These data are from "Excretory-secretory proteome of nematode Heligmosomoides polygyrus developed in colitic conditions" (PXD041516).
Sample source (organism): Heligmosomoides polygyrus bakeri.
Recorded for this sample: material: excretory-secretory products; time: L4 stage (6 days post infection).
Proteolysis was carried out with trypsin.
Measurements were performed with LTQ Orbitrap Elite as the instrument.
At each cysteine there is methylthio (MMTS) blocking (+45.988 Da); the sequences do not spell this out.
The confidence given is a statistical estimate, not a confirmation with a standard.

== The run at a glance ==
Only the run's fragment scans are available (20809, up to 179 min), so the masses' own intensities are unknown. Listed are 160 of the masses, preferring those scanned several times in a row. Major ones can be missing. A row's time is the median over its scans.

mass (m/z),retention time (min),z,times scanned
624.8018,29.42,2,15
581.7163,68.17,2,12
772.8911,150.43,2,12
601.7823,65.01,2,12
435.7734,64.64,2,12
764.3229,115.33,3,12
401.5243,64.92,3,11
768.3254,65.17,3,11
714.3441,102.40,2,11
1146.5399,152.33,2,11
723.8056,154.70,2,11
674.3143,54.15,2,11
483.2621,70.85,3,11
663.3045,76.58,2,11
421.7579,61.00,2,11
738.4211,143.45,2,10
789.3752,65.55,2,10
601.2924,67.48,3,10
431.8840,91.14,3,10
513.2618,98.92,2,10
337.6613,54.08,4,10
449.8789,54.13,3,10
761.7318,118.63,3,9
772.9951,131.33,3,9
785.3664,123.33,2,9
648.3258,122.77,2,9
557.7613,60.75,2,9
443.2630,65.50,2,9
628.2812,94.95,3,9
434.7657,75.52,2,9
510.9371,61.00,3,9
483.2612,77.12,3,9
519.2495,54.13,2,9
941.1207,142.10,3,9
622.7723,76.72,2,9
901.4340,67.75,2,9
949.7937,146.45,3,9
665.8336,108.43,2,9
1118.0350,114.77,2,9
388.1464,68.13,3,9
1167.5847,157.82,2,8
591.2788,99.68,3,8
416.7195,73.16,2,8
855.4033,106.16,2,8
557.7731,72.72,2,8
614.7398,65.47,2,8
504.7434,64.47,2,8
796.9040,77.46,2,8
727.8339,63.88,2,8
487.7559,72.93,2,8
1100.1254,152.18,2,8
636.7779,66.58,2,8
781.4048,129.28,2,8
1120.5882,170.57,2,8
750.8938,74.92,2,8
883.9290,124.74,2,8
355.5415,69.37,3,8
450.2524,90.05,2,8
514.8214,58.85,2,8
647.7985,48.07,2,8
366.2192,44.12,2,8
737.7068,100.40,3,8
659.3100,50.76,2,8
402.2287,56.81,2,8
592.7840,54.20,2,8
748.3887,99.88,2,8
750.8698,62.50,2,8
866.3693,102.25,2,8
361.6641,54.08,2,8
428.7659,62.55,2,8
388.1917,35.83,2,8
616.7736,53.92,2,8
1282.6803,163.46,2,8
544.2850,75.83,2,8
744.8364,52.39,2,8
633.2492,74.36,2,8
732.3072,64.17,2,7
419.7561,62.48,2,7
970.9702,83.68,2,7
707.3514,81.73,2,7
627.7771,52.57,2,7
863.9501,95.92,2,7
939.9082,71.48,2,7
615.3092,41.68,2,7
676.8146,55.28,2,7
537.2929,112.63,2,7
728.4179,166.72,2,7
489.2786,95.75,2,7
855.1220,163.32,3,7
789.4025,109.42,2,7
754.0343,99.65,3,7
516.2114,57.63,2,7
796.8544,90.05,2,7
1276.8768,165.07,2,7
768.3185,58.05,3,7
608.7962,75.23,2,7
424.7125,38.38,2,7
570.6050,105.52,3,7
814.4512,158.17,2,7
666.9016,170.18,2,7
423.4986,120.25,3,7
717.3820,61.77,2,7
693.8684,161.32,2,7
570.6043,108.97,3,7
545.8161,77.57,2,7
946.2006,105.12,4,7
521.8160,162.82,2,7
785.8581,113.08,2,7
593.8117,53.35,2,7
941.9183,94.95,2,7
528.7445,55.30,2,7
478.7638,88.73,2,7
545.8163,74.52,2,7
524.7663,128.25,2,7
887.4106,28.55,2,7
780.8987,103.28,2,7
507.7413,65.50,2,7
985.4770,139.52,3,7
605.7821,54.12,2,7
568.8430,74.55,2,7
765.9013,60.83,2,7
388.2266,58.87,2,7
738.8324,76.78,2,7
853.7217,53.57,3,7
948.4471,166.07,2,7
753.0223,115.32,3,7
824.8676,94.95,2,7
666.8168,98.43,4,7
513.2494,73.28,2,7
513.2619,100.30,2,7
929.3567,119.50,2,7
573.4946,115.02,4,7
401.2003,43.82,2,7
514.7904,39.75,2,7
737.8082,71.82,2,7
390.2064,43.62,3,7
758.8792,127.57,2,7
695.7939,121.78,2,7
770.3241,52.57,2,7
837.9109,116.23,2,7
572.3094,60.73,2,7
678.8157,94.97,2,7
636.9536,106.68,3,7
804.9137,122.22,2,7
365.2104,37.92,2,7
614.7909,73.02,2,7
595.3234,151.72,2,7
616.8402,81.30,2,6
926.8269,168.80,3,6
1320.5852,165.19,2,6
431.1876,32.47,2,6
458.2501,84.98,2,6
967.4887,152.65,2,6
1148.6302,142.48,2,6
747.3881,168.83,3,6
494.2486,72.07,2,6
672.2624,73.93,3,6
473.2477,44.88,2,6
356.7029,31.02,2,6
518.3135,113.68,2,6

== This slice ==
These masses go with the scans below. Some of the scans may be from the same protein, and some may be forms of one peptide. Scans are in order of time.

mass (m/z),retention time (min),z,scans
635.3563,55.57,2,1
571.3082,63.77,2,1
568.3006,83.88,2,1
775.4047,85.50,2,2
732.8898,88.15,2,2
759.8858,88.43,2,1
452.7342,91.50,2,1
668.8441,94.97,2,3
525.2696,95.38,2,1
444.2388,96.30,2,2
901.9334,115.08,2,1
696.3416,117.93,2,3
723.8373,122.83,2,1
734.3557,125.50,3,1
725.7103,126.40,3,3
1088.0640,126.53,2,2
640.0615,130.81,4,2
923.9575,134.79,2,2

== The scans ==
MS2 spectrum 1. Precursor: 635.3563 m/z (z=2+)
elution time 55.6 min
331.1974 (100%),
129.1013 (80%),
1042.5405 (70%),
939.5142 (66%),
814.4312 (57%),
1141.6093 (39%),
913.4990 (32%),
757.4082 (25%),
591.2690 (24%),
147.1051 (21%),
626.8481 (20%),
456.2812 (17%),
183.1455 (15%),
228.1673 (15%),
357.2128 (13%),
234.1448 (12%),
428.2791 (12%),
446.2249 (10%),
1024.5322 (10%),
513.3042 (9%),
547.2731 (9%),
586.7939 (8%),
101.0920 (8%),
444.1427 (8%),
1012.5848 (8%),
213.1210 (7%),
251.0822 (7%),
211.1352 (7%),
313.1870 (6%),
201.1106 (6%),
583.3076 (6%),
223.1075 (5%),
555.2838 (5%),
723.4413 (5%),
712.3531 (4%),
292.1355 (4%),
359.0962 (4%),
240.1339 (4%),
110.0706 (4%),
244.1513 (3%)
Peptide call: KVEVGPLTDPSK
Chance of being right: 0.99
Protein: Apyrase-2 (apy-2, G4WZX8)
Annotation:
331.1974 (100%) = y3,
129.1013 (80%) = y1-H2O,
1042.5405 (70%) = y10,
939.5142 (66%) = b9,
814.4312 (57%) = y8,
1141.6093 (39%) = y11,
913.4990 (32%) = y9,
757.4082 (25%) = y7,
591.2690 (24%) = ?,
147.1051 (21%) = ?,
626.8481 (20%) = precursor-NH3++,
456.2812 (17%) = b4,
183.1455 (15%) = ?,
228.1673 (15%) = b2,
357.2128 (13%) = b3,
234.1448 (12%) = y2,
428.2791 (12%) = ?,
446.2249 (10%) = y4,
1024.5322 (10%) = y10-H2O,
513.3042 (9%) = b5,
547.2731 (9%) = y5,
586.7939 (8%) = ?,
101.0920 (8%) = ?,
444.1427 (8%) = ?,
1012.5848 (8%) = ?,
213.1210 (7%) = ?,
251.0822 (7%) = ?,
211.1352 (7%) = ?,
313.1870 (6%) = y3-H2O,
201.1106 (6%) = ?,
583.3076 (6%) = ?,
223.1075 (5%) = ?,
555.2838 (5%) = ?,
723.4413 (5%) = b7,
712.3531 (4%) = ?,
292.1355 (4%) = ?,
359.0962 (4%) = ?,
240.1339 (4%) = ?,
110.0706 (4%) = ?,
244.1513 (3%) = ?

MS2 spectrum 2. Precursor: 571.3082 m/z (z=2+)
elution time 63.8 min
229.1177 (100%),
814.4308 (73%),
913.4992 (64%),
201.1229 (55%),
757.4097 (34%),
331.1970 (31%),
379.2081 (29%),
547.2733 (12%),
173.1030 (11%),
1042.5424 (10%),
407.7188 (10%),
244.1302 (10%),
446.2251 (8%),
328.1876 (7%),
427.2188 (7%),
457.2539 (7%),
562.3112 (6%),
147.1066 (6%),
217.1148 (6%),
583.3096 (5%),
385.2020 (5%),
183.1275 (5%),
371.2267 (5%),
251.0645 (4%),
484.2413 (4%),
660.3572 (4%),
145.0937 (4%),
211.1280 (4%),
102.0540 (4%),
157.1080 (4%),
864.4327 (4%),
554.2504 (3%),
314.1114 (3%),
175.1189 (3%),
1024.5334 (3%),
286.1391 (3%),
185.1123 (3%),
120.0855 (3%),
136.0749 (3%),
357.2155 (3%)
Against scan 1, the neutral mass is about 128.10 Da lighter. Recurring here: scan 1's y3, y4, y5, y7, y8, y9 and y10. Moved by the same mass: that scan's b3 to 229.1177 (b2 here), b4 to 328.1876 (b3 here).
Peptide call: VEVGPLTDPSK
Chance of being right: 0.99
Protein: Apyrase-2 (apy-2, G4WZX8)
Annotation:
229.1177 (100%) = b2,
814.4308 (73%) = y8,
913.4992 (64%) = y9,
201.1229 (55%) = a2,
757.4097 (34%) = y7,
331.1970 (31%) = y3,
379.2081 (29%) = y7++,
547.2733 (12%) = y5,
173.1030 (11%) = ?,
1042.5424 (10%) = y10,
407.7188 (10%) = y8++,
244.1302 (10%) = ?,
446.2251 (8%) = y4,
328.1876 (7%) = b3,
427.2188 (7%) = int(PLTD),
457.2539 (7%) = y9++,
562.3112 (6%) = ?,
147.1066 (6%) = ?,
217.1148 (6%) = ?,
583.3096 (5%) = ?,
385.2020 (5%) = ?,
183.1275 (5%) = ?,
371.2267 (5%) = ?,
251.0645 (4%) = ?,
484.2413 (4%) = ?,
660.3572 (4%) = y6,
145.0937 (4%) = ?,
211.1280 (4%) = ?,
102.0540 (4%) = imm E,
157.1080 (4%) = ?,
864.4327 (4%) = ?,
554.2504 (3%) = ?,
314.1114 (3%) = ?,
175.1189 (3%) = ?,
1024.5334 (3%) = y10-H2O,
286.1391 (3%) = int(EVG),
185.1123 (3%) = ?,
120.0855 (3%) = ?,
136.0749 (3%) = ?,
357.2155 (3%) = ?

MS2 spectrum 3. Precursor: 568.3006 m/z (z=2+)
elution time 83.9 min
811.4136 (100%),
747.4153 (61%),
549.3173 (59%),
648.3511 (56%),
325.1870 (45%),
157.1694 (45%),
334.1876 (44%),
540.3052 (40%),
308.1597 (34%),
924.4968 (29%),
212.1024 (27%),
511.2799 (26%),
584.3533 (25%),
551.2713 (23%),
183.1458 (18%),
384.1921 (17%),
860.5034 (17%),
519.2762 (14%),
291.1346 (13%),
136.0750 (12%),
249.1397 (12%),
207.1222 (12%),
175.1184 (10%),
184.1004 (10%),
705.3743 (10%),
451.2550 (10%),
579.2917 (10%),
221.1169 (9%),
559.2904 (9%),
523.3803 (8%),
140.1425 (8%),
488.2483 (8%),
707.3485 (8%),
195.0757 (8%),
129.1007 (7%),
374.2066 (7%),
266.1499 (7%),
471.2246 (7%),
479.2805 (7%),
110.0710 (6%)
Peptide call: NPLYVNLM[Oxidation]R
Chance of being right: 0.90
Protein: ShTK domain protein (HPBE_LOCUS1397, A0A183F5F4)
Annotation:
811.4136 (100%) = y6,
747.4153 (61%) = y6-CH4SO,
549.3173 (59%) = ?,
648.3511 (56%) = y5,
325.1870 (45%) = b3,
157.1694 (45%) = ?,
334.1876 (44%) = ?,
540.3052 (40%) = ?,
308.1597 (34%) = b3-NH3,
924.4968 (29%) = y7,
212.1024 (27%) = b2,
511.2799 (26%) = y8++,
584.3533 (25%) = y5-CH4SO,
551.2713 (23%) = ?,
183.1458 (18%) = ?,
384.1921 (17%) = ?,
860.5034 (17%) = y7-CH4SO,
519.2762 (14%) = ?,
291.1346 (13%) = ?,
136.0750 (12%) = imm Y,
249.1397 (12%) = ?,
207.1222 (12%) = ?,
175.1184 (10%) = y1,
184.1004 (10%) = ?,
705.3743 (10%) = ?,
451.2550 (10%) = ?,
579.2917 (10%) = ?,
221.1169 (9%) = ?,
559.2904 (9%) = precursor-H2O++,
523.3803 (8%) = ?,
140.1425 (8%) = ?,
488.2483 (8%) = b4,
707.3485 (8%) = ?,
195.0757 (8%) = b2-NH3,
129.1007 (7%) = ?,
374.2066 (7%) = int(PLY),
266.1499 (7%) = ?,
471.2246 (7%) = b4-NH3,
479.2805 (7%) = y8-CH4SO++,
110.0710 (6%) = ?

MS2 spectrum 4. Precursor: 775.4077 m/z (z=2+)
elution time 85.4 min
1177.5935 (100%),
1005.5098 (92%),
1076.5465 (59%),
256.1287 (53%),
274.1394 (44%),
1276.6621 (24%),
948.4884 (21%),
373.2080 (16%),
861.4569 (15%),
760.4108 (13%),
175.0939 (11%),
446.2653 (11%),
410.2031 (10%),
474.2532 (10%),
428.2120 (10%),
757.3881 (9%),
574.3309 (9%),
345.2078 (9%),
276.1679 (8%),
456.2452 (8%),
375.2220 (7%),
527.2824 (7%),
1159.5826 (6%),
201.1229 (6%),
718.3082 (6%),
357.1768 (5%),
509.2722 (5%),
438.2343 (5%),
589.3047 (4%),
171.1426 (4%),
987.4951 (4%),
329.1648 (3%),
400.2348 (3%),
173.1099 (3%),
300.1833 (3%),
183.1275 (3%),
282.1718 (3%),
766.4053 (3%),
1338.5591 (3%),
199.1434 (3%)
Peptide call: SSVVTAGSTWQAVTR
Chance of being right: 0.90
Protein: Apyrase-2 (apy-2, G4WZX8)
Annotation:
1177.5935 (100%) = y11,
1005.5098 (92%) = y9,
1076.5465 (59%) = y10,
256.1287 (53%) = b3-H2O,
274.1394 (44%) = b3,
1276.6621 (24%) = y12,
948.4884 (21%) = y8,
373.2080 (16%) = b4,
861.4569 (15%) = y7,
760.4108 (13%) = y6,
175.0939 (11%) = ?,
446.2653 (11%) = ?,
410.2031 (10%) = ?,
474.2532 (10%) = b5,
428.2120 (10%) = ?,
757.3881 (9%) = ?,
574.3309 (9%) = y5,
345.2078 (9%) = ?,
276.1679 (8%) = y2,
456.2452 (8%) = b5-H2O,
375.2220 (7%) = ?,
527.2824 (7%) = b6-H2O,
1159.5826 (6%) = y11-H2O,
201.1229 (6%) = int(VT),
718.3082 (6%) = ?,
357.1768 (5%) = ?,
509.2722 (5%) = ?,
438.2343 (5%) = ?,
589.3047 (4%) = y11++,
171.1426 (4%) = ?,
987.4951 (4%) = y9-H2O,
329.1648 (3%) = ?,
400.2348 (3%) = ?,
173.1099 (3%) = ?,
300.1833 (3%) = ?,
183.1275 (3%) = ?,
282.1718 (3%) = ?,
766.4053 (3%) = ?,
1338.5591 (3%) = ?,
199.1434 (3%) = int(VV)

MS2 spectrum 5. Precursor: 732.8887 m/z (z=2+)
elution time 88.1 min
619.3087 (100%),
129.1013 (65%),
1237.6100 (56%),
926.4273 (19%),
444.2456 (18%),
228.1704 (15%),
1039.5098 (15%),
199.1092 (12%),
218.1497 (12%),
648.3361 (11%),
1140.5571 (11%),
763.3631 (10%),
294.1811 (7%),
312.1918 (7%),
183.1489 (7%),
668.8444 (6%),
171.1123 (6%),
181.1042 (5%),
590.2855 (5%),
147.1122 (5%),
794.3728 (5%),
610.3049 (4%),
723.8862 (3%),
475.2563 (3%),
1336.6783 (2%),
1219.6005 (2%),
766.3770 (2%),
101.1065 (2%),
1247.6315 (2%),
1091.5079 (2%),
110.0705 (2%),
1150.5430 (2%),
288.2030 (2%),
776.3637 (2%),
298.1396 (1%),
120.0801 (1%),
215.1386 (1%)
Peptide call: KVPTLYDGFPEAK
Chance of being right: 0.99
Protein: glutathione transferase (HPBE_LOCUS10558, A0A183FRS0)
Annotation:
619.3087 (100%) = y11++,
129.1013 (65%) = y1-H2O,
1237.6100 (56%) = y11,
926.4273 (19%) = y8,
444.2456 (18%) = y4,
228.1704 (15%) = b2,
1039.5098 (15%) = y9,
199.1092 (12%) = int(PT),
218.1497 (12%) = y2,
648.3361 (11%) = y6,
1140.5571 (11%) = y10,
763.3631 (10%) = y7,
294.1811 (7%) = int(PTL-H2O),
312.1918 (7%) = int(PTL),
183.1489 (7%) = ?,
668.8444 (6%) = y12++,
171.1123 (6%) = int(PT-CO),
181.1042 (5%) = ?,
590.2855 (5%) = int(PTLYD),
147.1122 (5%) = y1,
794.3728 (5%) = ?,
610.3049 (4%) = y11-H2O++,
723.8862 (3%) = precursor-H2O++,
475.2563 (3%) = int(PTLY),
1336.6783 (2%) = y12,
1219.6005 (2%) = y11-H2O,
766.3770 (2%) = ?,
101.1065 (2%) = a1,
1247.6315 (2%) = b11,
1091.5079 (2%) = ?,
110.0705 (2%) = ?,
1150.5430 (2%) = ?,
288.2030 (2%) = ?,
776.3637 (2%) = ?,
298.1396 (1%) = int(PEA),
120.0801 (1%) = imm F,
215.1386 (1%) = int(TL)

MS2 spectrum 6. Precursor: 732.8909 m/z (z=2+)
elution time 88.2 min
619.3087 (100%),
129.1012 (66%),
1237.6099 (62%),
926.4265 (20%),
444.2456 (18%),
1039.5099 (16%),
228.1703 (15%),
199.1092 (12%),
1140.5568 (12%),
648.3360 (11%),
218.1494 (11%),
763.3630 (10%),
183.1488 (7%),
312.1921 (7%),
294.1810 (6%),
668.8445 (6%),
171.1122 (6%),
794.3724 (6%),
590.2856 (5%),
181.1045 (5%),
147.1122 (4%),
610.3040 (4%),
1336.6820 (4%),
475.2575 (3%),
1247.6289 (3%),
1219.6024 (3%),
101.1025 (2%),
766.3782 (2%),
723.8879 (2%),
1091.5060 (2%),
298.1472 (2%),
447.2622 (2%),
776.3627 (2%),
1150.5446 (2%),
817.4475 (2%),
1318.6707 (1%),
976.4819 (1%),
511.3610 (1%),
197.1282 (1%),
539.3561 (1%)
The same precursor as scan 5 and at about the same time. Recurring here: that scan's y7, y8, y9, y10, y11, y11++, y12 and y12++.
Peptide call: KVPTLYDGFPEAK
Chance of being right: 0.99
Protein: glutathione transferase (HPBE_LOCUS10558, A0A183FRS0)
Annotation:
619.3087 (100%) = y11++,
129.1012 (66%) = y1-H2O,
1237.6099 (62%) = y11,
926.4265 (20%) = y8,
444.2456 (18%) = y4,
1039.5099 (16%) = y9,
228.1703 (15%) = b2,
199.1092 (12%) = int(PT),
1140.5568 (12%) = y10,
648.3360 (11%) = y6,
218.1494 (11%) = y2,
763.3630 (10%) = y7,
183.1488 (7%) = ?,
312.1921 (7%) = int(PTL),
294.1810 (6%) = int(PTL-H2O),
668.8445 (6%) = y12++,
171.1122 (6%) = int(PT-CO),
794.3724 (6%) = ?,
590.2856 (5%) = int(PTLYD),
181.1045 (5%) = ?,
147.1122 (4%) = y1,
610.3040 (4%) = y11-H2O++,
1336.6820 (4%) = y12,
475.2575 (3%) = int(PTLY),
1247.6289 (3%) = b11,
1219.6024 (3%) = y11-H2O,
101.1025 (2%) = ?,
766.3782 (2%) = ?,
723.8879 (2%) = precursor-H2O++,
1091.5060 (2%) = ?,
298.1472 (2%) = ?,
447.2622 (2%) = ?,
776.3627 (2%) = ?,
1150.5446 (2%) = ?,
817.4475 (2%) = b7,
1318.6707 (1%) = b12,
976.4819 (1%) = ?,
511.3610 (1%) = a5,
197.1282 (1%) = int(VP),
539.3561 (1%) = b5

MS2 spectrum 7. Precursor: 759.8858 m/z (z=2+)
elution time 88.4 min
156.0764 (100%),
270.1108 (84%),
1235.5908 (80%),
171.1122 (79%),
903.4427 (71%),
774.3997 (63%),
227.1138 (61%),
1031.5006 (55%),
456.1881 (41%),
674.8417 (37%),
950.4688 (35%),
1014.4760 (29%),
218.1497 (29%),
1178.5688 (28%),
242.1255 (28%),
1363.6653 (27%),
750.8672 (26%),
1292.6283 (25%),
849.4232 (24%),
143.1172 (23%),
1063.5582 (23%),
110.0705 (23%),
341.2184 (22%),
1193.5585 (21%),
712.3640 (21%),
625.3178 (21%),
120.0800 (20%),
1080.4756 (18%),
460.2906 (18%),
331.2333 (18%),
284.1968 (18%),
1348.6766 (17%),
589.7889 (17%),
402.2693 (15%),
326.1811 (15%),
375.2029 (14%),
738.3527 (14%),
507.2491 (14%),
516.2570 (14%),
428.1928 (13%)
Peptide call: VALGFQEGDEAALAK
Chance of being right: 0.90
Protein: glutathione transferase (HPBE_LOCUS10558, A0A183FRS0)
Annotation:
156.0764 (100%) = ?,
270.1108 (84%) = ?,
1235.5908 (80%) = y12,
171.1122 (79%) = b2,
903.4427 (71%) = y9,
774.3997 (63%) = y8,
227.1138 (61%) = ?,
1031.5006 (55%) = y10,
456.1881 (41%) = ?,
674.8417 (37%) = y13++,
950.4688 (35%) = ?,
1014.4760 (29%) = y10-NH3,
218.1497 (29%) = y2,
1178.5688 (28%) = y11,
242.1255 (28%) = ?,
1363.6653 (27%) = ?,
750.8672 (26%) = ?,
1292.6283 (25%) = ?,
849.4232 (24%) = ?,
143.1172 (23%) = a2,
1063.5582 (23%) = ?,
110.0705 (23%) = ?,
341.2184 (22%) = b4,
1193.5585 (21%) = ?,
712.3640 (21%) = ?,
625.3178 (21%) = ?,
120.0800 (20%) = imm F,
1080.4756 (18%) = ?,
460.2906 (18%) = ?,
331.2333 (18%) = y3,
284.1968 (18%) = b3,
1348.6766 (17%) = y13,
589.7889 (17%) = y11++,
402.2693 (15%) = y4,
326.1811 (15%) = ?,
375.2029 (14%) = ?,
738.3527 (14%) = ?,
507.2491 (14%) = y10-H2O++,
516.2570 (14%) = y10++,
428.1928 (13%) = ?

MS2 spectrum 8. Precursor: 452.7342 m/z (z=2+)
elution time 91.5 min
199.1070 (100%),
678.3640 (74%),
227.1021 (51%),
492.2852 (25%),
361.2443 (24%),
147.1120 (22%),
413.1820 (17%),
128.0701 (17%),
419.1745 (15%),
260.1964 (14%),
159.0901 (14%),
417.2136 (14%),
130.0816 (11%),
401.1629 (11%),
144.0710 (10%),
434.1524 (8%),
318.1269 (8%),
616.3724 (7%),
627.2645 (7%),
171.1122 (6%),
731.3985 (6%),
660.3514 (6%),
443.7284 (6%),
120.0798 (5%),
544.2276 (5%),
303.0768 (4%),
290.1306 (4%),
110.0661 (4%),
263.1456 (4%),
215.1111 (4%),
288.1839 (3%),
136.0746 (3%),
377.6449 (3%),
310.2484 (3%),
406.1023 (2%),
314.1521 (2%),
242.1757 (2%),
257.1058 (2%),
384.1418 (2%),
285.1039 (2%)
Peptide call: [Delta:H(2)C(2)]-AEWMTLK
Chance of being right: 0.85
Protein: Apyrase-2 (apy-2, G4WZX8)
Annotation:
199.1070 (100%) = a2,
678.3640 (74%) = y5,
227.1021 (51%) = b2,
492.2852 (25%) = y4,
361.2443 (24%) = y3,
147.1120 (22%) = y1,
413.1820 (17%) = b3,
128.0701 (17%) = ?,
419.1745 (15%) = int(WMT),
260.1964 (14%) = y2,
159.0901 (14%) = imm W,
417.2136 (14%) = ?,
130.0816 (11%) = ?,
401.1629 (11%) = int(WMT-H2O),
144.0710 (10%) = ?,
434.1524 (8%) = ?,
318.1269 (8%) = int(WM),
616.3724 (7%) = ?,
627.2645 (7%) = b5-H2O,
171.1122 (6%) = ?,
731.3985 (6%) = ?,
660.3514 (6%) = y5-H2O,
443.7284 (6%) = precursor-H2O++,
120.0798 (5%) = ?,
544.2276 (5%) = b4,
303.0768 (4%) = ?,
290.1306 (4%) = int(WM-CO),
110.0661 (4%) = ?,
263.1456 (4%) = ?,
215.1111 (4%) = ?,
288.1839 (3%) = ?,
136.0746 (3%) = ?,
377.6449 (3%) = ?,
310.2484 (3%) = ?,
406.1023 (2%) = ?,
314.1521 (2%) = ?,
242.1757 (2%) = ?,
257.1058 (2%) = ?,
384.1418 (2%) = ?,
285.1039 (2%) = ?

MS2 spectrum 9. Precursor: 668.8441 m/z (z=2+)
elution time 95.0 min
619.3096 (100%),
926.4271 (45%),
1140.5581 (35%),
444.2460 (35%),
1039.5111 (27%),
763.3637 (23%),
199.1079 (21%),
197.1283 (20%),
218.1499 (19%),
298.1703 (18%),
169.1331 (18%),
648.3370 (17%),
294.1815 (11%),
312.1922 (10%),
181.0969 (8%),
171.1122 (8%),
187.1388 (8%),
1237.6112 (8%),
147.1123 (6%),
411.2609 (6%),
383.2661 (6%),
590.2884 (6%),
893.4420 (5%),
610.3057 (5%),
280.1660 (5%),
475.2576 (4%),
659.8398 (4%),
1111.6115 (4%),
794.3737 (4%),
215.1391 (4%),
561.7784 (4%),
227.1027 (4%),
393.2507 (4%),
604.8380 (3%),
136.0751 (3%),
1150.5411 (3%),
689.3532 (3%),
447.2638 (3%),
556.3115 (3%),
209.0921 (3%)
Against scan 5, this peptide measures about 128.09 Da lighter. The peaks in common include that scan's y4, y6, y7, y8, y9, y10, y11 and y11++.
Peptide call: VPTLYDGFPEAK
Chance of being right: 0.99
Protein: glutathione transferase (HPBE_LOCUS10558, A0A183FRS0)
Annotation:
619.3096 (100%) = y11++,
926.4271 (45%) = y8,
1140.5581 (35%) = y10,
444.2460 (35%) = y4,
1039.5111 (27%) = y9,
763.3637 (23%) = y7,
199.1079 (21%) = int(PT),
197.1283 (20%) = b2,
218.1499 (19%) = y2,
298.1703 (18%) = ?,
169.1331 (18%) = a2,
648.3370 (17%) = y6,
294.1815 (11%) = int(PTL-H2O),
312.1922 (10%) = int(PTL),
181.0969 (8%) = int(PT-H2O),
171.1122 (8%) = int(PT-CO),
187.1388 (8%) = ?,
1237.6112 (8%) = y11,
147.1123 (6%) = y1,
411.2609 (6%) = b4,
383.2661 (6%) = a4,
590.2884 (6%) = ?,
893.4420 (5%) = b8,
610.3057 (5%) = y11-H2O++,
280.1660 (5%) = b3-H2O,
475.2576 (4%) = int(PTLY),
659.8398 (4%) = precursor-H2O++,
1111.6115 (4%) = ?,
794.3737 (4%) = ?,
215.1391 (4%) = int(TL),
561.7784 (4%) = y10-H2O++,
227.1027 (4%) = int(PE),
393.2507 (4%) = b4-H2O,
604.8380 (3%) = ?,
136.0751 (3%) = imm Y,
1150.5411 (3%) = ?,
689.3532 (3%) = b6,
447.2638 (3%) = ?,
556.3115 (3%) = b5-H2O,
209.0921 (3%) = int(PE-H2O)

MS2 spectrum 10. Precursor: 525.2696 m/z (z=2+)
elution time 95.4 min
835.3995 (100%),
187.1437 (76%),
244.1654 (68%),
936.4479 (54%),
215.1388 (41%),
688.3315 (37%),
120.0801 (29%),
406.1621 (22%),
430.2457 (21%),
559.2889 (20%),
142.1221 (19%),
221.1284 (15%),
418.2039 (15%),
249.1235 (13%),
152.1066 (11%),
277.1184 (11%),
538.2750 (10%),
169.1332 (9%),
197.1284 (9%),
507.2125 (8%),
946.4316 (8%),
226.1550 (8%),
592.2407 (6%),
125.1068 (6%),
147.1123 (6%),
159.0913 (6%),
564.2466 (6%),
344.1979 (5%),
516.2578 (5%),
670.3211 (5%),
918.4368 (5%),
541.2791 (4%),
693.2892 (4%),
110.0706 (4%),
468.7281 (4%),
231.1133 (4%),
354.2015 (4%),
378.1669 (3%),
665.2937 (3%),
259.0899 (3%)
Peptide call: LTFEEWPK
Chance of being right: 0.99
Protein: glutathione transferase (HPBE_LOCUS10558, A0A183FRS0)
Annotation:
835.3995 (100%) = y6,
187.1437 (76%) = a2,
244.1654 (68%) = y2,
936.4479 (54%) = y7,
215.1388 (41%) = b2,
688.3315 (37%) = y5,
120.0801 (29%) = imm F,
406.1621 (22%) = int(FEE),
430.2457 (21%) = y3,
559.2889 (20%) = y4,
142.1221 (19%) = ?,
221.1284 (15%) = int(TF-CO),
418.2039 (15%) = y6++,
249.1235 (13%) = int(TF),
152.1066 (11%) = ?,
277.1184 (11%) = int(FE),
538.2750 (10%) = ?,
169.1332 (9%) = ?,
197.1284 (9%) = b2-H2O,
507.2125 (8%) = int(TFEE),
946.4316 (8%) = ?,
226.1550 (8%) = y2-H2O,
592.2407 (6%) = int(FEEW),
125.1068 (6%) = ?,
147.1123 (6%) = y1,
159.0913 (6%) = imm W,
564.2466 (6%) = ?,
344.1979 (5%) = b3-H2O,
516.2578 (5%) = ?,
670.3211 (5%) = y5-H2O,
918.4368 (5%) = y7-H2O,
541.2791 (4%) = y4-H2O,
693.2892 (4%) = ?,
110.0706 (4%) = ?,
468.7281 (4%) = y7++,
231.1133 (4%) = int(TF-H2O),
354.2015 (4%) = ?,
378.1669 (3%) = int(TFE),
665.2937 (3%) = ?,
259.0899 (3%) = ?

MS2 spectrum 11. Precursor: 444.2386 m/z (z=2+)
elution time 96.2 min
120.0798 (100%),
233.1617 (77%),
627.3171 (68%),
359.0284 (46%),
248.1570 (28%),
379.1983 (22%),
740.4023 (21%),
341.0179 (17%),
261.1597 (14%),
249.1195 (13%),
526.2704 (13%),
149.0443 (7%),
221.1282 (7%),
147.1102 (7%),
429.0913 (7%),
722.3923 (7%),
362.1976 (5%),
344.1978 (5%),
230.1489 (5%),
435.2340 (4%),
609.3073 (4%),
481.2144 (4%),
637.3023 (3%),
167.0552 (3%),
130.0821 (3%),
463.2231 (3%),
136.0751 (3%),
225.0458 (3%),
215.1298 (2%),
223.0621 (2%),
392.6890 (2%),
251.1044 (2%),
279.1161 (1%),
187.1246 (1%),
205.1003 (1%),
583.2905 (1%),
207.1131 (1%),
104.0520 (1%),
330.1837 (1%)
Peptide call: FLTFMTK
Chance of being right: 0.99
Protein: glutathione transferase (HPBE_LOCUS10558, A0A183FRS0)
Annotation:
120.0798 (100%) = imm F,
233.1617 (77%) = a2,
627.3171 (68%) = y5,
359.0284 (46%) = ?,
248.1570 (28%) = y2,
379.1983 (22%) = y3,
740.4023 (21%) = y6,
341.0179 (17%) = ?,
261.1597 (14%) = b2,
249.1195 (13%) = ?,
526.2704 (13%) = y4,
149.0443 (7%) = ?,
221.1282 (7%) = ?,
147.1102 (7%) = y1,
429.0913 (7%) = ?,
722.3923 (7%) = y6-H2O,
362.1976 (5%) = ?,
344.1978 (5%) = b3-H2O,
230.1489 (5%) = y2-H2O,
435.2340 (4%) = precursor-H2O++,
609.3073 (4%) = y5-H2O,
481.2144 (4%) = int(TFMT),
637.3023 (3%) = ?,
167.0552 (3%) = ?,
130.0821 (3%) = ?,
463.2231 (3%) = ?,
136.0751 (3%) = ?,
225.0458 (3%) = ?,
215.1298 (2%) = ?,
223.0621 (2%) = ?,
392.6890 (2%) = ?,
251.1044 (2%) = ?,
279.1161 (1%) = int(FM),
187.1246 (1%) = ?,
205.1003 (1%) = ?,
583.2905 (1%) = ?,
207.1131 (1%) = ?,
104.0520 (1%) = imm M,
330.1837 (1%) = ?

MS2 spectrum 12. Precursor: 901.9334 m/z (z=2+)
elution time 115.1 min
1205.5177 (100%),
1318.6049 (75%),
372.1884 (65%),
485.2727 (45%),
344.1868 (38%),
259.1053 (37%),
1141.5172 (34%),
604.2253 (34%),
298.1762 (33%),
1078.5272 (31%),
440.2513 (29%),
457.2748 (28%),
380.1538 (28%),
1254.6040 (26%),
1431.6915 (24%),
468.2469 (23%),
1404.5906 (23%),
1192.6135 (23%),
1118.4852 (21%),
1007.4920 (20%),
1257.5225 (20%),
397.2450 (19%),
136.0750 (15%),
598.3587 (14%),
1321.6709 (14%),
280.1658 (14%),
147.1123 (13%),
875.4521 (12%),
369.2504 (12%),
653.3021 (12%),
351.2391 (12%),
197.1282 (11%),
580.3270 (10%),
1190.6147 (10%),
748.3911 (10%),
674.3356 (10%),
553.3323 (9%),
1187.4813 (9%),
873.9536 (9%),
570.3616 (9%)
Peptide call: GSNLLISTNSYMM[Oxidation]DLK
Chance of being right: 0.55
Also possible: GSNLLISTNSYM[Oxidation]MDLK - 0.35
Protein: Apyrase-2 (apy-2, G4WZX8)
Annotation (top candidate):
1205.5177 (100%) = y10,
1318.6049 (75%) = y11,
372.1884 (65%) = b4,
485.2727 (45%) = b5,
344.1868 (38%) = ?,
259.1053 (37%) = b3,
1141.5172 (34%) = y10-CH4SO,
604.2253 (34%) = ?,
298.1762 (33%) = ?,
1078.5272 (31%) = ?,
440.2513 (29%) = ?,
457.2748 (28%) = a5,
380.1538 (28%) = ?,
1254.6040 (26%) = y11-CH4SO,
1431.6915 (24%) = y12,
468.2469 (23%) = b5-NH3,
1404.5906 (23%) = ?,
1192.6135 (23%) = ?,
1118.4852 (21%) = y9,
1007.4920 (20%) = ?,
1257.5225 (20%) = ?,
397.2450 (19%) = ?,
136.0750 (15%) = imm Y,
598.3587 (14%) = b6,
1321.6709 (14%) = ?,
280.1658 (14%) = ?,
147.1123 (13%) = y1,
875.4521 (12%) = ?,
369.2504 (12%) = ?,
653.3021 (12%) = y5,
351.2391 (12%) = ?,
197.1282 (11%) = ?,
580.3270 (10%) = ?,
1190.6147 (10%) = ?,
748.3911 (10%) = ?,
674.3356 (10%) = ?,
553.3323 (9%) = ?,
1187.4813 (9%) = ?,
873.9536 (9%) = ?,
570.3616 (9%) = a6

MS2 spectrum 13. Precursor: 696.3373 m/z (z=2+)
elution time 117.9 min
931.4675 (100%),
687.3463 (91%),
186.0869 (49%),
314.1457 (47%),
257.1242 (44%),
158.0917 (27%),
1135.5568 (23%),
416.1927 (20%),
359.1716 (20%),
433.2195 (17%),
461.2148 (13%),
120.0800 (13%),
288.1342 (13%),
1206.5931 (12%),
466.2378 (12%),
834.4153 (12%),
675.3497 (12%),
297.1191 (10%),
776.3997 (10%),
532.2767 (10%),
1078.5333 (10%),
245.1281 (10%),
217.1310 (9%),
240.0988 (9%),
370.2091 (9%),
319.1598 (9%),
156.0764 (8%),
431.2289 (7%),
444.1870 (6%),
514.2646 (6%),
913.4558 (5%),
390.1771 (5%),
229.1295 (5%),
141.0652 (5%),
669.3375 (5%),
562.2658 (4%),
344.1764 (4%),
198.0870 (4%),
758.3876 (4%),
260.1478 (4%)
Peptide call: NAAGFPFPGYLTH
Chance of being right: 0.99
Protein: Apyrase-2 (apy-2, G4WZX8)
Annotation:
931.4675 (100%) = y8,
687.3463 (91%) = y6,
186.0869 (49%) = b2,
314.1457 (47%) = b4,
257.1242 (44%) = b3,
158.0917 (27%) = a2,
1135.5568 (23%) = b11,
416.1927 (20%) = ?,
359.1716 (20%) = ?,
433.2195 (17%) = a5,
461.2148 (13%) = b5,
120.0800 (13%) = imm F,
288.1342 (13%) = ?,
1206.5931 (12%) = y11,
466.2378 (12%) = y8++,
834.4153 (12%) = y7,
675.3497 (12%) = int(PFPGYL),
297.1191 (10%) = b4-NH3,
776.3997 (10%) = ?,
532.2767 (10%) = int(PGYLT),
1078.5333 (10%) = y9,
245.1281 (10%) = int(FP),
217.1310 (9%) = ?,
240.0988 (9%) = b3-NH3,
370.2091 (9%) = y3,
319.1598 (9%) = ?,
156.0764 (8%) = y1,
431.2289 (7%) = int(PGYL),
444.1870 (6%) = b5-NH3,
514.2646 (6%) = ?,
913.4558 (5%) = y8-H2O,
390.1771 (5%) = ?,
229.1295 (5%) = a3,
141.0652 (5%) = ?,
669.3375 (5%) = y6-H2O,
562.2658 (4%) = int(PFPGY),
344.1764 (4%) = y6++,
198.0870 (4%) = ?,
758.3876 (4%) = ?,
260.1478 (4%) = ?

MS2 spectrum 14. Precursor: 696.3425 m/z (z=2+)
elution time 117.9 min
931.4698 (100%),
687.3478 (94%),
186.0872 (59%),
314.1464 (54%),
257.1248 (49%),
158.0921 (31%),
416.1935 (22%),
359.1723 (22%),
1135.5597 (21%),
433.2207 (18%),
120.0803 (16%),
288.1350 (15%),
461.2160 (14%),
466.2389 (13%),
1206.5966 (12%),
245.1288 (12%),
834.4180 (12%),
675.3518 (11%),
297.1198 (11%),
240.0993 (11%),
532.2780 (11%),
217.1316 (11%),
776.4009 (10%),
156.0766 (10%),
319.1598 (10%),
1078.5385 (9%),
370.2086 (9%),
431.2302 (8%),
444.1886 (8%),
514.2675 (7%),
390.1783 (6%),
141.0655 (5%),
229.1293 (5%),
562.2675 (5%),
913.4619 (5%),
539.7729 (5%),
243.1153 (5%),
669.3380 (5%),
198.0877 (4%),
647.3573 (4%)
The same precursor as scan 13 and at about the same time. The peaks in common include that scan's y1, y3, y6, y7, y8, y8++, y9 and y11.
Peptide call: NAAGFPFPGYLTH
Chance of being right: 0.99
Protein: Apyrase-2 (apy-2, G4WZX8)
Annotation:
931.4698 (100%) = y8,
687.3478 (94%) = y6,
186.0872 (59%) = b2,
314.1464 (54%) = b4,
257.1248 (49%) = b3,
158.0921 (31%) = a2,
416.1935 (22%) = ?,
359.1723 (22%) = ?,
1135.5597 (21%) = b11,
433.2207 (18%) = a5,
120.0803 (16%) = imm F,
288.1350 (15%) = ?,
461.2160 (14%) = b5,
466.2389 (13%) = y8++,
1206.5966 (12%) = y11,
245.1288 (12%) = int(FP),
834.4180 (12%) = y7,
675.3518 (11%) = int(PFPGYL),
297.1198 (11%) = b4-NH3,
240.0993 (11%) = b3-NH3,
532.2780 (11%) = int(PGYLT),
217.1316 (11%) = ?,
776.4009 (10%) = ?,
156.0766 (10%) = y1,
319.1598 (10%) = ?,
1078.5385 (9%) = y9,
370.2086 (9%) = y3,
431.2302 (8%) = int(PGYL),
444.1886 (8%) = b5-NH3,
514.2675 (7%) = ?,
390.1783 (6%) = ?,
141.0655 (5%) = ?,
229.1293 (5%) = a3,
562.2675 (5%) = int(PFPGY),
913.4619 (5%) = y8-H2O,
539.7729 (5%) = y9++,
243.1153 (5%) = ?,
669.3380 (5%) = y6-H2O,
198.0877 (4%) = ?,
647.3573 (4%) = ?

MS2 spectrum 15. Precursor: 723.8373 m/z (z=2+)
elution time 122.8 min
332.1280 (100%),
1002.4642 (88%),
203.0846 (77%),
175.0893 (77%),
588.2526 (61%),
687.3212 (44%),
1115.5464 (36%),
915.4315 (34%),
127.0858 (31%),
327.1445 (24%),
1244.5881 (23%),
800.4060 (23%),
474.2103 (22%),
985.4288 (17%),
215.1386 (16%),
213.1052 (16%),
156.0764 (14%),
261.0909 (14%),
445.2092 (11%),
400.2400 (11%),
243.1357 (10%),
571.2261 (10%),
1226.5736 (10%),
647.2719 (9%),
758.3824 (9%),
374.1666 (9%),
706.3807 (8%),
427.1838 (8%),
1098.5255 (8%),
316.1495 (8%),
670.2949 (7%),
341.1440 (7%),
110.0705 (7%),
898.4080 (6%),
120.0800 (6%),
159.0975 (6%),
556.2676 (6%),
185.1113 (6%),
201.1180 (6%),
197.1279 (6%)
Peptide call: AMELSDLVNFNGH
Chance of being right: 0.99
Protein: Apyrase-2 (apy-2, G4WZX8)
Annotation:
332.1280 (100%) = b3,
1002.4642 (88%) = y9,
203.0846 (77%) = b2,
175.0893 (77%) = a2,
588.2526 (61%) = y5,
687.3212 (44%) = y6,
1115.5464 (36%) = y10,
915.4315 (34%) = y8,
127.0858 (31%) = ?,
327.1445 (24%) = y3,
1244.5881 (23%) = y11,
800.4060 (23%) = y7,
474.2103 (22%) = y4,
985.4288 (17%) = y9-NH3,
215.1386 (16%) = int(EL-CO),
213.1052 (16%) = ?,
156.0764 (14%) = y1,
261.0909 (14%) = int(ME),
445.2092 (11%) = b4,
400.2400 (11%) = ?,
243.1357 (10%) = int(EL),
571.2261 (10%) = y5-NH3,
1226.5736 (10%) = y11-H2O,
647.2719 (9%) = b6,
758.3824 (9%) = ?,
374.1666 (9%) = ?,
706.3807 (8%) = ?,
427.1838 (8%) = ?,
1098.5255 (8%) = y10-NH3,
316.1495 (8%) = int(LSD),
670.2949 (7%) = y6-NH3,
341.1440 (7%) = ?,
110.0705 (7%) = imm H,
898.4080 (6%) = y8-NH3,
120.0800 (6%) = imm F,
159.0975 (6%) = ?,
556.2676 (6%) = ?,
185.1113 (6%) = ?,
201.1180 (6%) = ?,
197.1279 (6%) = ?

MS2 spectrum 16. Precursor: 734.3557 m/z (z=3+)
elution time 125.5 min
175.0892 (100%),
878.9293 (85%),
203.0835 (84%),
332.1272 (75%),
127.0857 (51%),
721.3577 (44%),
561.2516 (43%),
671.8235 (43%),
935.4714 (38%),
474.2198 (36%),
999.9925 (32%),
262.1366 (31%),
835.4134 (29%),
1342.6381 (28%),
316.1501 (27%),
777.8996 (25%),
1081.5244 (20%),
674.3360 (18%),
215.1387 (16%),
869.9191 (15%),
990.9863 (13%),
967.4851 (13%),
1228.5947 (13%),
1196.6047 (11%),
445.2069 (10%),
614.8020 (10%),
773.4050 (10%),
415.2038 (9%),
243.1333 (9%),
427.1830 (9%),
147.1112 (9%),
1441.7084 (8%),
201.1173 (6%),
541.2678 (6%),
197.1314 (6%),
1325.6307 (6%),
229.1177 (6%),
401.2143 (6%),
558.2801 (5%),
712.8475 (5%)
Compared with scan 15, the neutral mass is about 754.39 Da heavier. Shared peaks include that scan's b2, b3 and b4. Shifted by that mass: that scan's y3 to 1081.5244 (y10 here), y4 to 1228.5947 (y11 here), y5 to 1342.6381 (y12 here), y6 to 1441.7084 (y13 here).
Peptide call: AMELSDLVNFNGHVISPDDK
Chance of being right: 0.99
Protein: Apyrase-2 (apy-2, G4WZX8)
Annotation:
175.0892 (100%) = a2,
878.9293 (85%) = y16++,
203.0835 (84%) = b2,
332.1272 (75%) = b3,
127.0857 (51%) = ?,
721.3577 (44%) = y13++,
561.2516 (43%) = y5,
671.8235 (43%) = y12++,
935.4714 (38%) = y17++,
474.2198 (36%) = y4,
999.9925 (32%) = y18++,
262.1366 (31%) = y2,
835.4134 (29%) = y15++,
1342.6381 (28%) = y12,
316.1501 (27%) = int(LSD),
777.8996 (25%) = y14++,
1081.5244 (20%) = y10,
674.3360 (18%) = y6,
215.1387 (16%) = int(EL-CO),
869.9191 (15%) = y16-H2O++,
990.9863 (13%) = y18-H2O++,
967.4851 (13%) = y9,
1228.5947 (13%) = y11,
1196.6047 (11%) = ?,
445.2069 (10%) = b4,
614.8020 (10%) = y11++,
773.4050 (10%) = y7,
415.2038 (9%) = ?,
243.1333 (9%) = int(EL),
427.1830 (9%) = ?,
147.1112 (9%) = y1,
1441.7084 (8%) = y13,
201.1173 (6%) = ?,
541.2678 (6%) = y10++,
197.1314 (6%) = ?,
1325.6307 (6%) = ?,
229.1177 (6%) = int(DL),
401.2143 (6%) = ?,
558.2801 (5%) = ?,
712.8475 (5%) = y13-NH3++

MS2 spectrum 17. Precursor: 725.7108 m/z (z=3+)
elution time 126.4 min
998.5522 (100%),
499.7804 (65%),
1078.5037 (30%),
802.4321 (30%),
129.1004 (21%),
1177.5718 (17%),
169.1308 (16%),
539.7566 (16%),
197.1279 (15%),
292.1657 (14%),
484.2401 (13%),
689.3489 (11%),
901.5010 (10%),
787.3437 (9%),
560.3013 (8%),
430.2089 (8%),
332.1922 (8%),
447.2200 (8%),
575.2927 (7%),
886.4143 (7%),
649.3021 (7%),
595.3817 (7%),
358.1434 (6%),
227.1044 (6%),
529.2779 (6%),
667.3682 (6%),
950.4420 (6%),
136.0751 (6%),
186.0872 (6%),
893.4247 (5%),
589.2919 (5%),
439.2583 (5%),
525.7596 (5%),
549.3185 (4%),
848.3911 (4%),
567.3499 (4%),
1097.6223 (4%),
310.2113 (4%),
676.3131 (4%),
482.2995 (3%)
Peptide call: YKPEMPFGQVPVLEIDGQK
Chance of being right: 0.99
Protein: glutathione transferase (HPBE_LOCUS10558, A0A183FRS0)
Annotation:
998.5522 (100%) = y9,
499.7804 (65%) = y9++,
1078.5037 (30%) = b9,
802.4321 (30%) = y7,
129.1004 (21%) = ?,
1177.5718 (17%) = b10,
169.1308 (16%) = ?,
539.7566 (16%) = b9++,
197.1279 (15%) = int(VP),
292.1657 (14%) = b2,
484.2401 (13%) = ?,
689.3489 (11%) = y6,
901.5010 (10%) = y8,
787.3437 (9%) = ?,
560.3013 (8%) = y5,
430.2089 (8%) = int(PFGQ),
332.1922 (8%) = y3,
447.2200 (8%) = y4,
575.2927 (7%) = ?,
886.4143 (7%) = ?,
649.3021 (7%) = b5,
595.3817 (7%) = ?,
358.1434 (6%) = int(PEM),
227.1044 (6%) = int(PE),
529.2779 (6%) = int(PFGQV),
667.3682 (6%) = int(PVLEID),
950.4420 (6%) = b8,
136.0751 (6%) = imm Y,
186.0872 (6%) = int(GQ),
893.4247 (5%) = b7,
589.2919 (5%) = b10++,
439.2583 (5%) = int(PVLE),
525.7596 (5%) = ?,
549.3185 (4%) = y10++,
848.3911 (4%) = ?,
567.3499 (4%) = ?,
1097.6223 (4%) = y10,
310.2113 (4%) = int(PVL),
676.3131 (4%) = ?,
482.2995 (3%) = ?

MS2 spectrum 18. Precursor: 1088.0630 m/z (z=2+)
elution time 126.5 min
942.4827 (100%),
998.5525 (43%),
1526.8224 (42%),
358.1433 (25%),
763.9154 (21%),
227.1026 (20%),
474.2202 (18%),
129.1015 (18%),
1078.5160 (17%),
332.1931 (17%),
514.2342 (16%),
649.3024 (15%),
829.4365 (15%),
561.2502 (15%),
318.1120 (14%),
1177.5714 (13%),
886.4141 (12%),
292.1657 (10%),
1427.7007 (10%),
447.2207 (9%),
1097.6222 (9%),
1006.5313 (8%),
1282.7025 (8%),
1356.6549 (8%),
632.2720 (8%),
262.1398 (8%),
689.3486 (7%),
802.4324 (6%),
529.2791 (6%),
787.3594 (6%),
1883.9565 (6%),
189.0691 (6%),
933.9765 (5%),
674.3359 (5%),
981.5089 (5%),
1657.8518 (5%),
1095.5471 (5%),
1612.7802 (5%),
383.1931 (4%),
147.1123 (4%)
The same neutral mass as scan 17, in a different charge state and at about the same time. Shared peaks include that scan's b5, b10, y3, y4, y6, y7, y9 and y10.
Peptide call: YKPEMPFGQVPVLEIDGQK
Chance of being right: 0.99
Protein: glutathione transferase (HPBE_LOCUS10558, A0A183FRS0)
Annotation:
942.4827 (100%) = y17++,
998.5525 (43%) = y9,
1526.8224 (42%) = y14,
358.1433 (25%) = int(PEM),
763.9154 (21%) = y14++,
227.1026 (20%) = int(PE),
474.2202 (18%) = ?,
129.1015 (18%) = y1-H2O,
1078.5160 (17%) = ?,
332.1931 (17%) = y3,
514.2342 (16%) = ?,
649.3024 (15%) = b5,
829.4365 (15%) = y15++,
561.2502 (15%) = ?,
318.1120 (14%) = ?,
1177.5714 (13%) = b10,
886.4141 (12%) = ?,
292.1657 (10%) = b2,
1427.7007 (10%) = ?,
447.2207 (9%) = y4,
1097.6222 (9%) = y10,
1006.5313 (8%) = y18++,
1282.7025 (8%) = y12,
1356.6549 (8%) = ?,
632.2720 (8%) = b5-NH3,
262.1398 (8%) = ?,
689.3486 (7%) = y6,
802.4324 (6%) = y7,
529.2791 (6%) = int(PFGQV),
787.3594 (6%) = ?,
1883.9565 (6%) = y17,
189.0691 (6%) = ?,
933.9765 (5%) = y17-NH3++,
674.3359 (5%) = ?,
981.5089 (5%) = ?,
1657.8518 (5%) = y15,
1095.5471 (5%) = ?,
1612.7802 (5%) = ?,
383.1931 (4%) = ?,
147.1123 (4%) = y1

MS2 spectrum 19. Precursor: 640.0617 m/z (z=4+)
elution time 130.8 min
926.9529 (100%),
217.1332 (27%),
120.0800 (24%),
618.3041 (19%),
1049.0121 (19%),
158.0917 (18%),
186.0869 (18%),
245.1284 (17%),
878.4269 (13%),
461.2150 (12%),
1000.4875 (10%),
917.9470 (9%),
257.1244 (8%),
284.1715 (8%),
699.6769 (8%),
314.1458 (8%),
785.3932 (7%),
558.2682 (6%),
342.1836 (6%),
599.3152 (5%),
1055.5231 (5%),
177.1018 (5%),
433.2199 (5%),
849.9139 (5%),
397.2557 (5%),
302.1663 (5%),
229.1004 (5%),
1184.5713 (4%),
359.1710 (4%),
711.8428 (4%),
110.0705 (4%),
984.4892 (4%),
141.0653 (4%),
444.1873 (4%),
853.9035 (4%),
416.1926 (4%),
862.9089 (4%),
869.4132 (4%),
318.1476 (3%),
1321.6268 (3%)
Relative to scan 14, the neutral mass is about 1165.55 Da heavier. Shared peaks include scan 14's b2, b3, b4 and b5. Moved by the same mass, divided by the ion's charge: scan 14's y1 to 1321.6268 (y11 here), y8++ to 1049.0121 (y18++ here).
Peptide call: NAAGFPFPGYLTHEAAQWSDIHK
Chance of being right: 0.99
Protein: Apyrase-2 (apy-2, G4WZX8)
Annotation:
926.9529 (100%) = y16++,
217.1332 (27%) = int(FP-CO),
120.0800 (24%) = imm F,
618.3041 (19%) = y16+++,
1049.0121 (19%) = y18++,
158.0917 (18%) = a2,
186.0869 (18%) = b2,
245.1284 (17%) = int(FP),
878.4269 (13%) = y15++,
461.2150 (12%) = b5,
1000.4875 (10%) = y17++,
917.9470 (9%) = y16-H2O++,
257.1244 (8%) = b3,
284.1715 (8%) = y2,
699.6769 (8%) = y18+++,
314.1458 (8%) = b4,
785.3932 (7%) = y6,
558.2682 (6%) = b6,
342.1836 (6%) = int(PFP),
599.3152 (5%) = y5,
1055.5231 (5%) = y9,
177.1018 (5%) = ?,
433.2199 (5%) = a5,
849.9139 (5%) = y14++,
397.2557 (5%) = y3,
302.1663 (5%) = ?,
229.1004 (5%) = ?,
1184.5713 (4%) = y10,
359.1710 (4%) = ?,
711.8428 (4%) = y12++,
110.0705 (4%) = imm H,
984.4892 (4%) = y8,
141.0653 (4%) = ?,
444.1873 (4%) = b5-NH3,
853.9035 (4%) = ?,
416.1926 (4%) = ?,
862.9089 (4%) = ?,
869.4132 (4%) = y15-H2O++,
318.1476 (3%) = int(PGY),
1321.6268 (3%) = y11

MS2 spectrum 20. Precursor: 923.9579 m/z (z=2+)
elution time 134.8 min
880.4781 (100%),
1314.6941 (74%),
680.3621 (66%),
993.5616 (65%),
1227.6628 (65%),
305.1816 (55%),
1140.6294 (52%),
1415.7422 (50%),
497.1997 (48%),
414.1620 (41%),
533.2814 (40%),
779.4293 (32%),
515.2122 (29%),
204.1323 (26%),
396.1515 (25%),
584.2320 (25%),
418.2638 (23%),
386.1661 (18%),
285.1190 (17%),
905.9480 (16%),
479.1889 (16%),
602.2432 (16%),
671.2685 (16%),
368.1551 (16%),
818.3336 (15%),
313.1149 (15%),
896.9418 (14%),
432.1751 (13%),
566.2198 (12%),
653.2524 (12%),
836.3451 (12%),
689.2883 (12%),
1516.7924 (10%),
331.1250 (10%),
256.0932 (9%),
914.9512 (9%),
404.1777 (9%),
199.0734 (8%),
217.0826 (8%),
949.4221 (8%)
Peptide call: ESGGTTSSFITVFDITGK
Chance of being right: 0.99
Protein: Apyrase-2 (apy-2, G4WZX8)
Annotation:
880.4781 (100%) = y8,
1314.6941 (74%) = y12,
680.3621 (66%) = y6,
993.5616 (65%) = y9,
1227.6628 (65%) = y11,
305.1816 (55%) = y3,
1140.6294 (52%) = y10,
1415.7422 (50%) = y13,
497.1997 (48%) = ?,
414.1620 (41%) = b5-H2O,
533.2814 (40%) = ?,
779.4293 (32%) = y7,
515.2122 (29%) = b6-H2O,
204.1323 (26%) = y2,
396.1515 (25%) = ?,
584.2320 (25%) = ?,
418.2638 (23%) = y4,
386.1661 (18%) = ?,
285.1190 (17%) = ?,
905.9480 (16%) = ?,
479.1889 (16%) = ?,
602.2432 (16%) = b7-H2O,
671.2685 (16%) = ?,
368.1551 (16%) = ?,
818.3336 (15%) = ?,
313.1149 (15%) = b4-H2O,
896.9418 (14%) = ?,
432.1751 (13%) = b5,
566.2198 (12%) = ?,
653.2524 (12%) = ?,
836.3451 (12%) = b9-H2O,
689.2883 (12%) = ?,
1516.7924 (10%) = y14,
331.1250 (10%) = b4,
256.0932 (9%) = b3-H2O,
914.9512 (9%) = precursor-H2O++,
404.1777 (9%) = a5,
199.0734 (8%) = b2-H2O,
217.0826 (8%) = b2,
949.4221 (8%) = b10-H2O

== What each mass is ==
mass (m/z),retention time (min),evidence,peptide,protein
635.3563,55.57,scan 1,KVEVGPLTDPSK,apy-2
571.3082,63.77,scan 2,VEVGPLTDPSK,apy-2
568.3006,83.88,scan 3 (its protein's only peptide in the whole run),NPLYVNLM[Oxidation]R,ShTK domain protein (A0A183F5F4) (rests on one peptide)
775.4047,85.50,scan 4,SSVVTAGSTWQAVTR,apy-2
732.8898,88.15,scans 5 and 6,KVPTLYDGFPEAK,glutathione transferase (A0A183FRS0)
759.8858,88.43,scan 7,VALGFQEGDEAALAK,glutathione transferase (A0A183FRS0)
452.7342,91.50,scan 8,[Delta:H(2)C(2)]-AEWMTLK,apy-2
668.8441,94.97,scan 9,VPTLYDGFPEAK,glutathione transferase (A0A183FRS0)
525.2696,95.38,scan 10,LTFEEWPK,glutathione transferase (A0A183FRS0)
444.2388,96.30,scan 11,FLTFMTK,glutathione transferase (A0A183FRS0)
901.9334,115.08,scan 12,GSNLLISTNSYMM[Oxidation]DLK (site uncertain),apy-2
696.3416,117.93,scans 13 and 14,NAAGFPFPGYLTH,apy-2
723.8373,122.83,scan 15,AMELSDLVNFNGH,apy-2
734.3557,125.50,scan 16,AMELSDLVNFNGHVISPDDK,apy-2
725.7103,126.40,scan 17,YKPEMPFGQVPVLEIDGQK,glutathione transferase (A0A183FRS0)
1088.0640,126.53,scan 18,YKPEMPFGQVPVLEIDGQK,glutathione transferase (A0A183FRS0)
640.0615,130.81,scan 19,NAAGFPFPGYLTHEAAQWSDIHK,apy-2
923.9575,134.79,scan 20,ESGGTTSSFITVFDITGK,apy-2

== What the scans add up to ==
- Scans 1, 2, 4, 8, 12, 13, 14, 15, 16, 19 and 20: 10 peptides of Apyrase-2 (apy-2, G4WZX8). These scans cover residues 65-79, 114-133, 164-170, 221-243, 266-293 and 316-333 of its 353 residues.
- Scans 5, 6, 7, 9, 10, 11, 17 and 18: 6 peptides of glutathione transferase (HPBE_LOCUS10558, A0A183FRS0). These scans cover residues 34-60, 108-122, 132-138 and 169-181 of its 205 residues.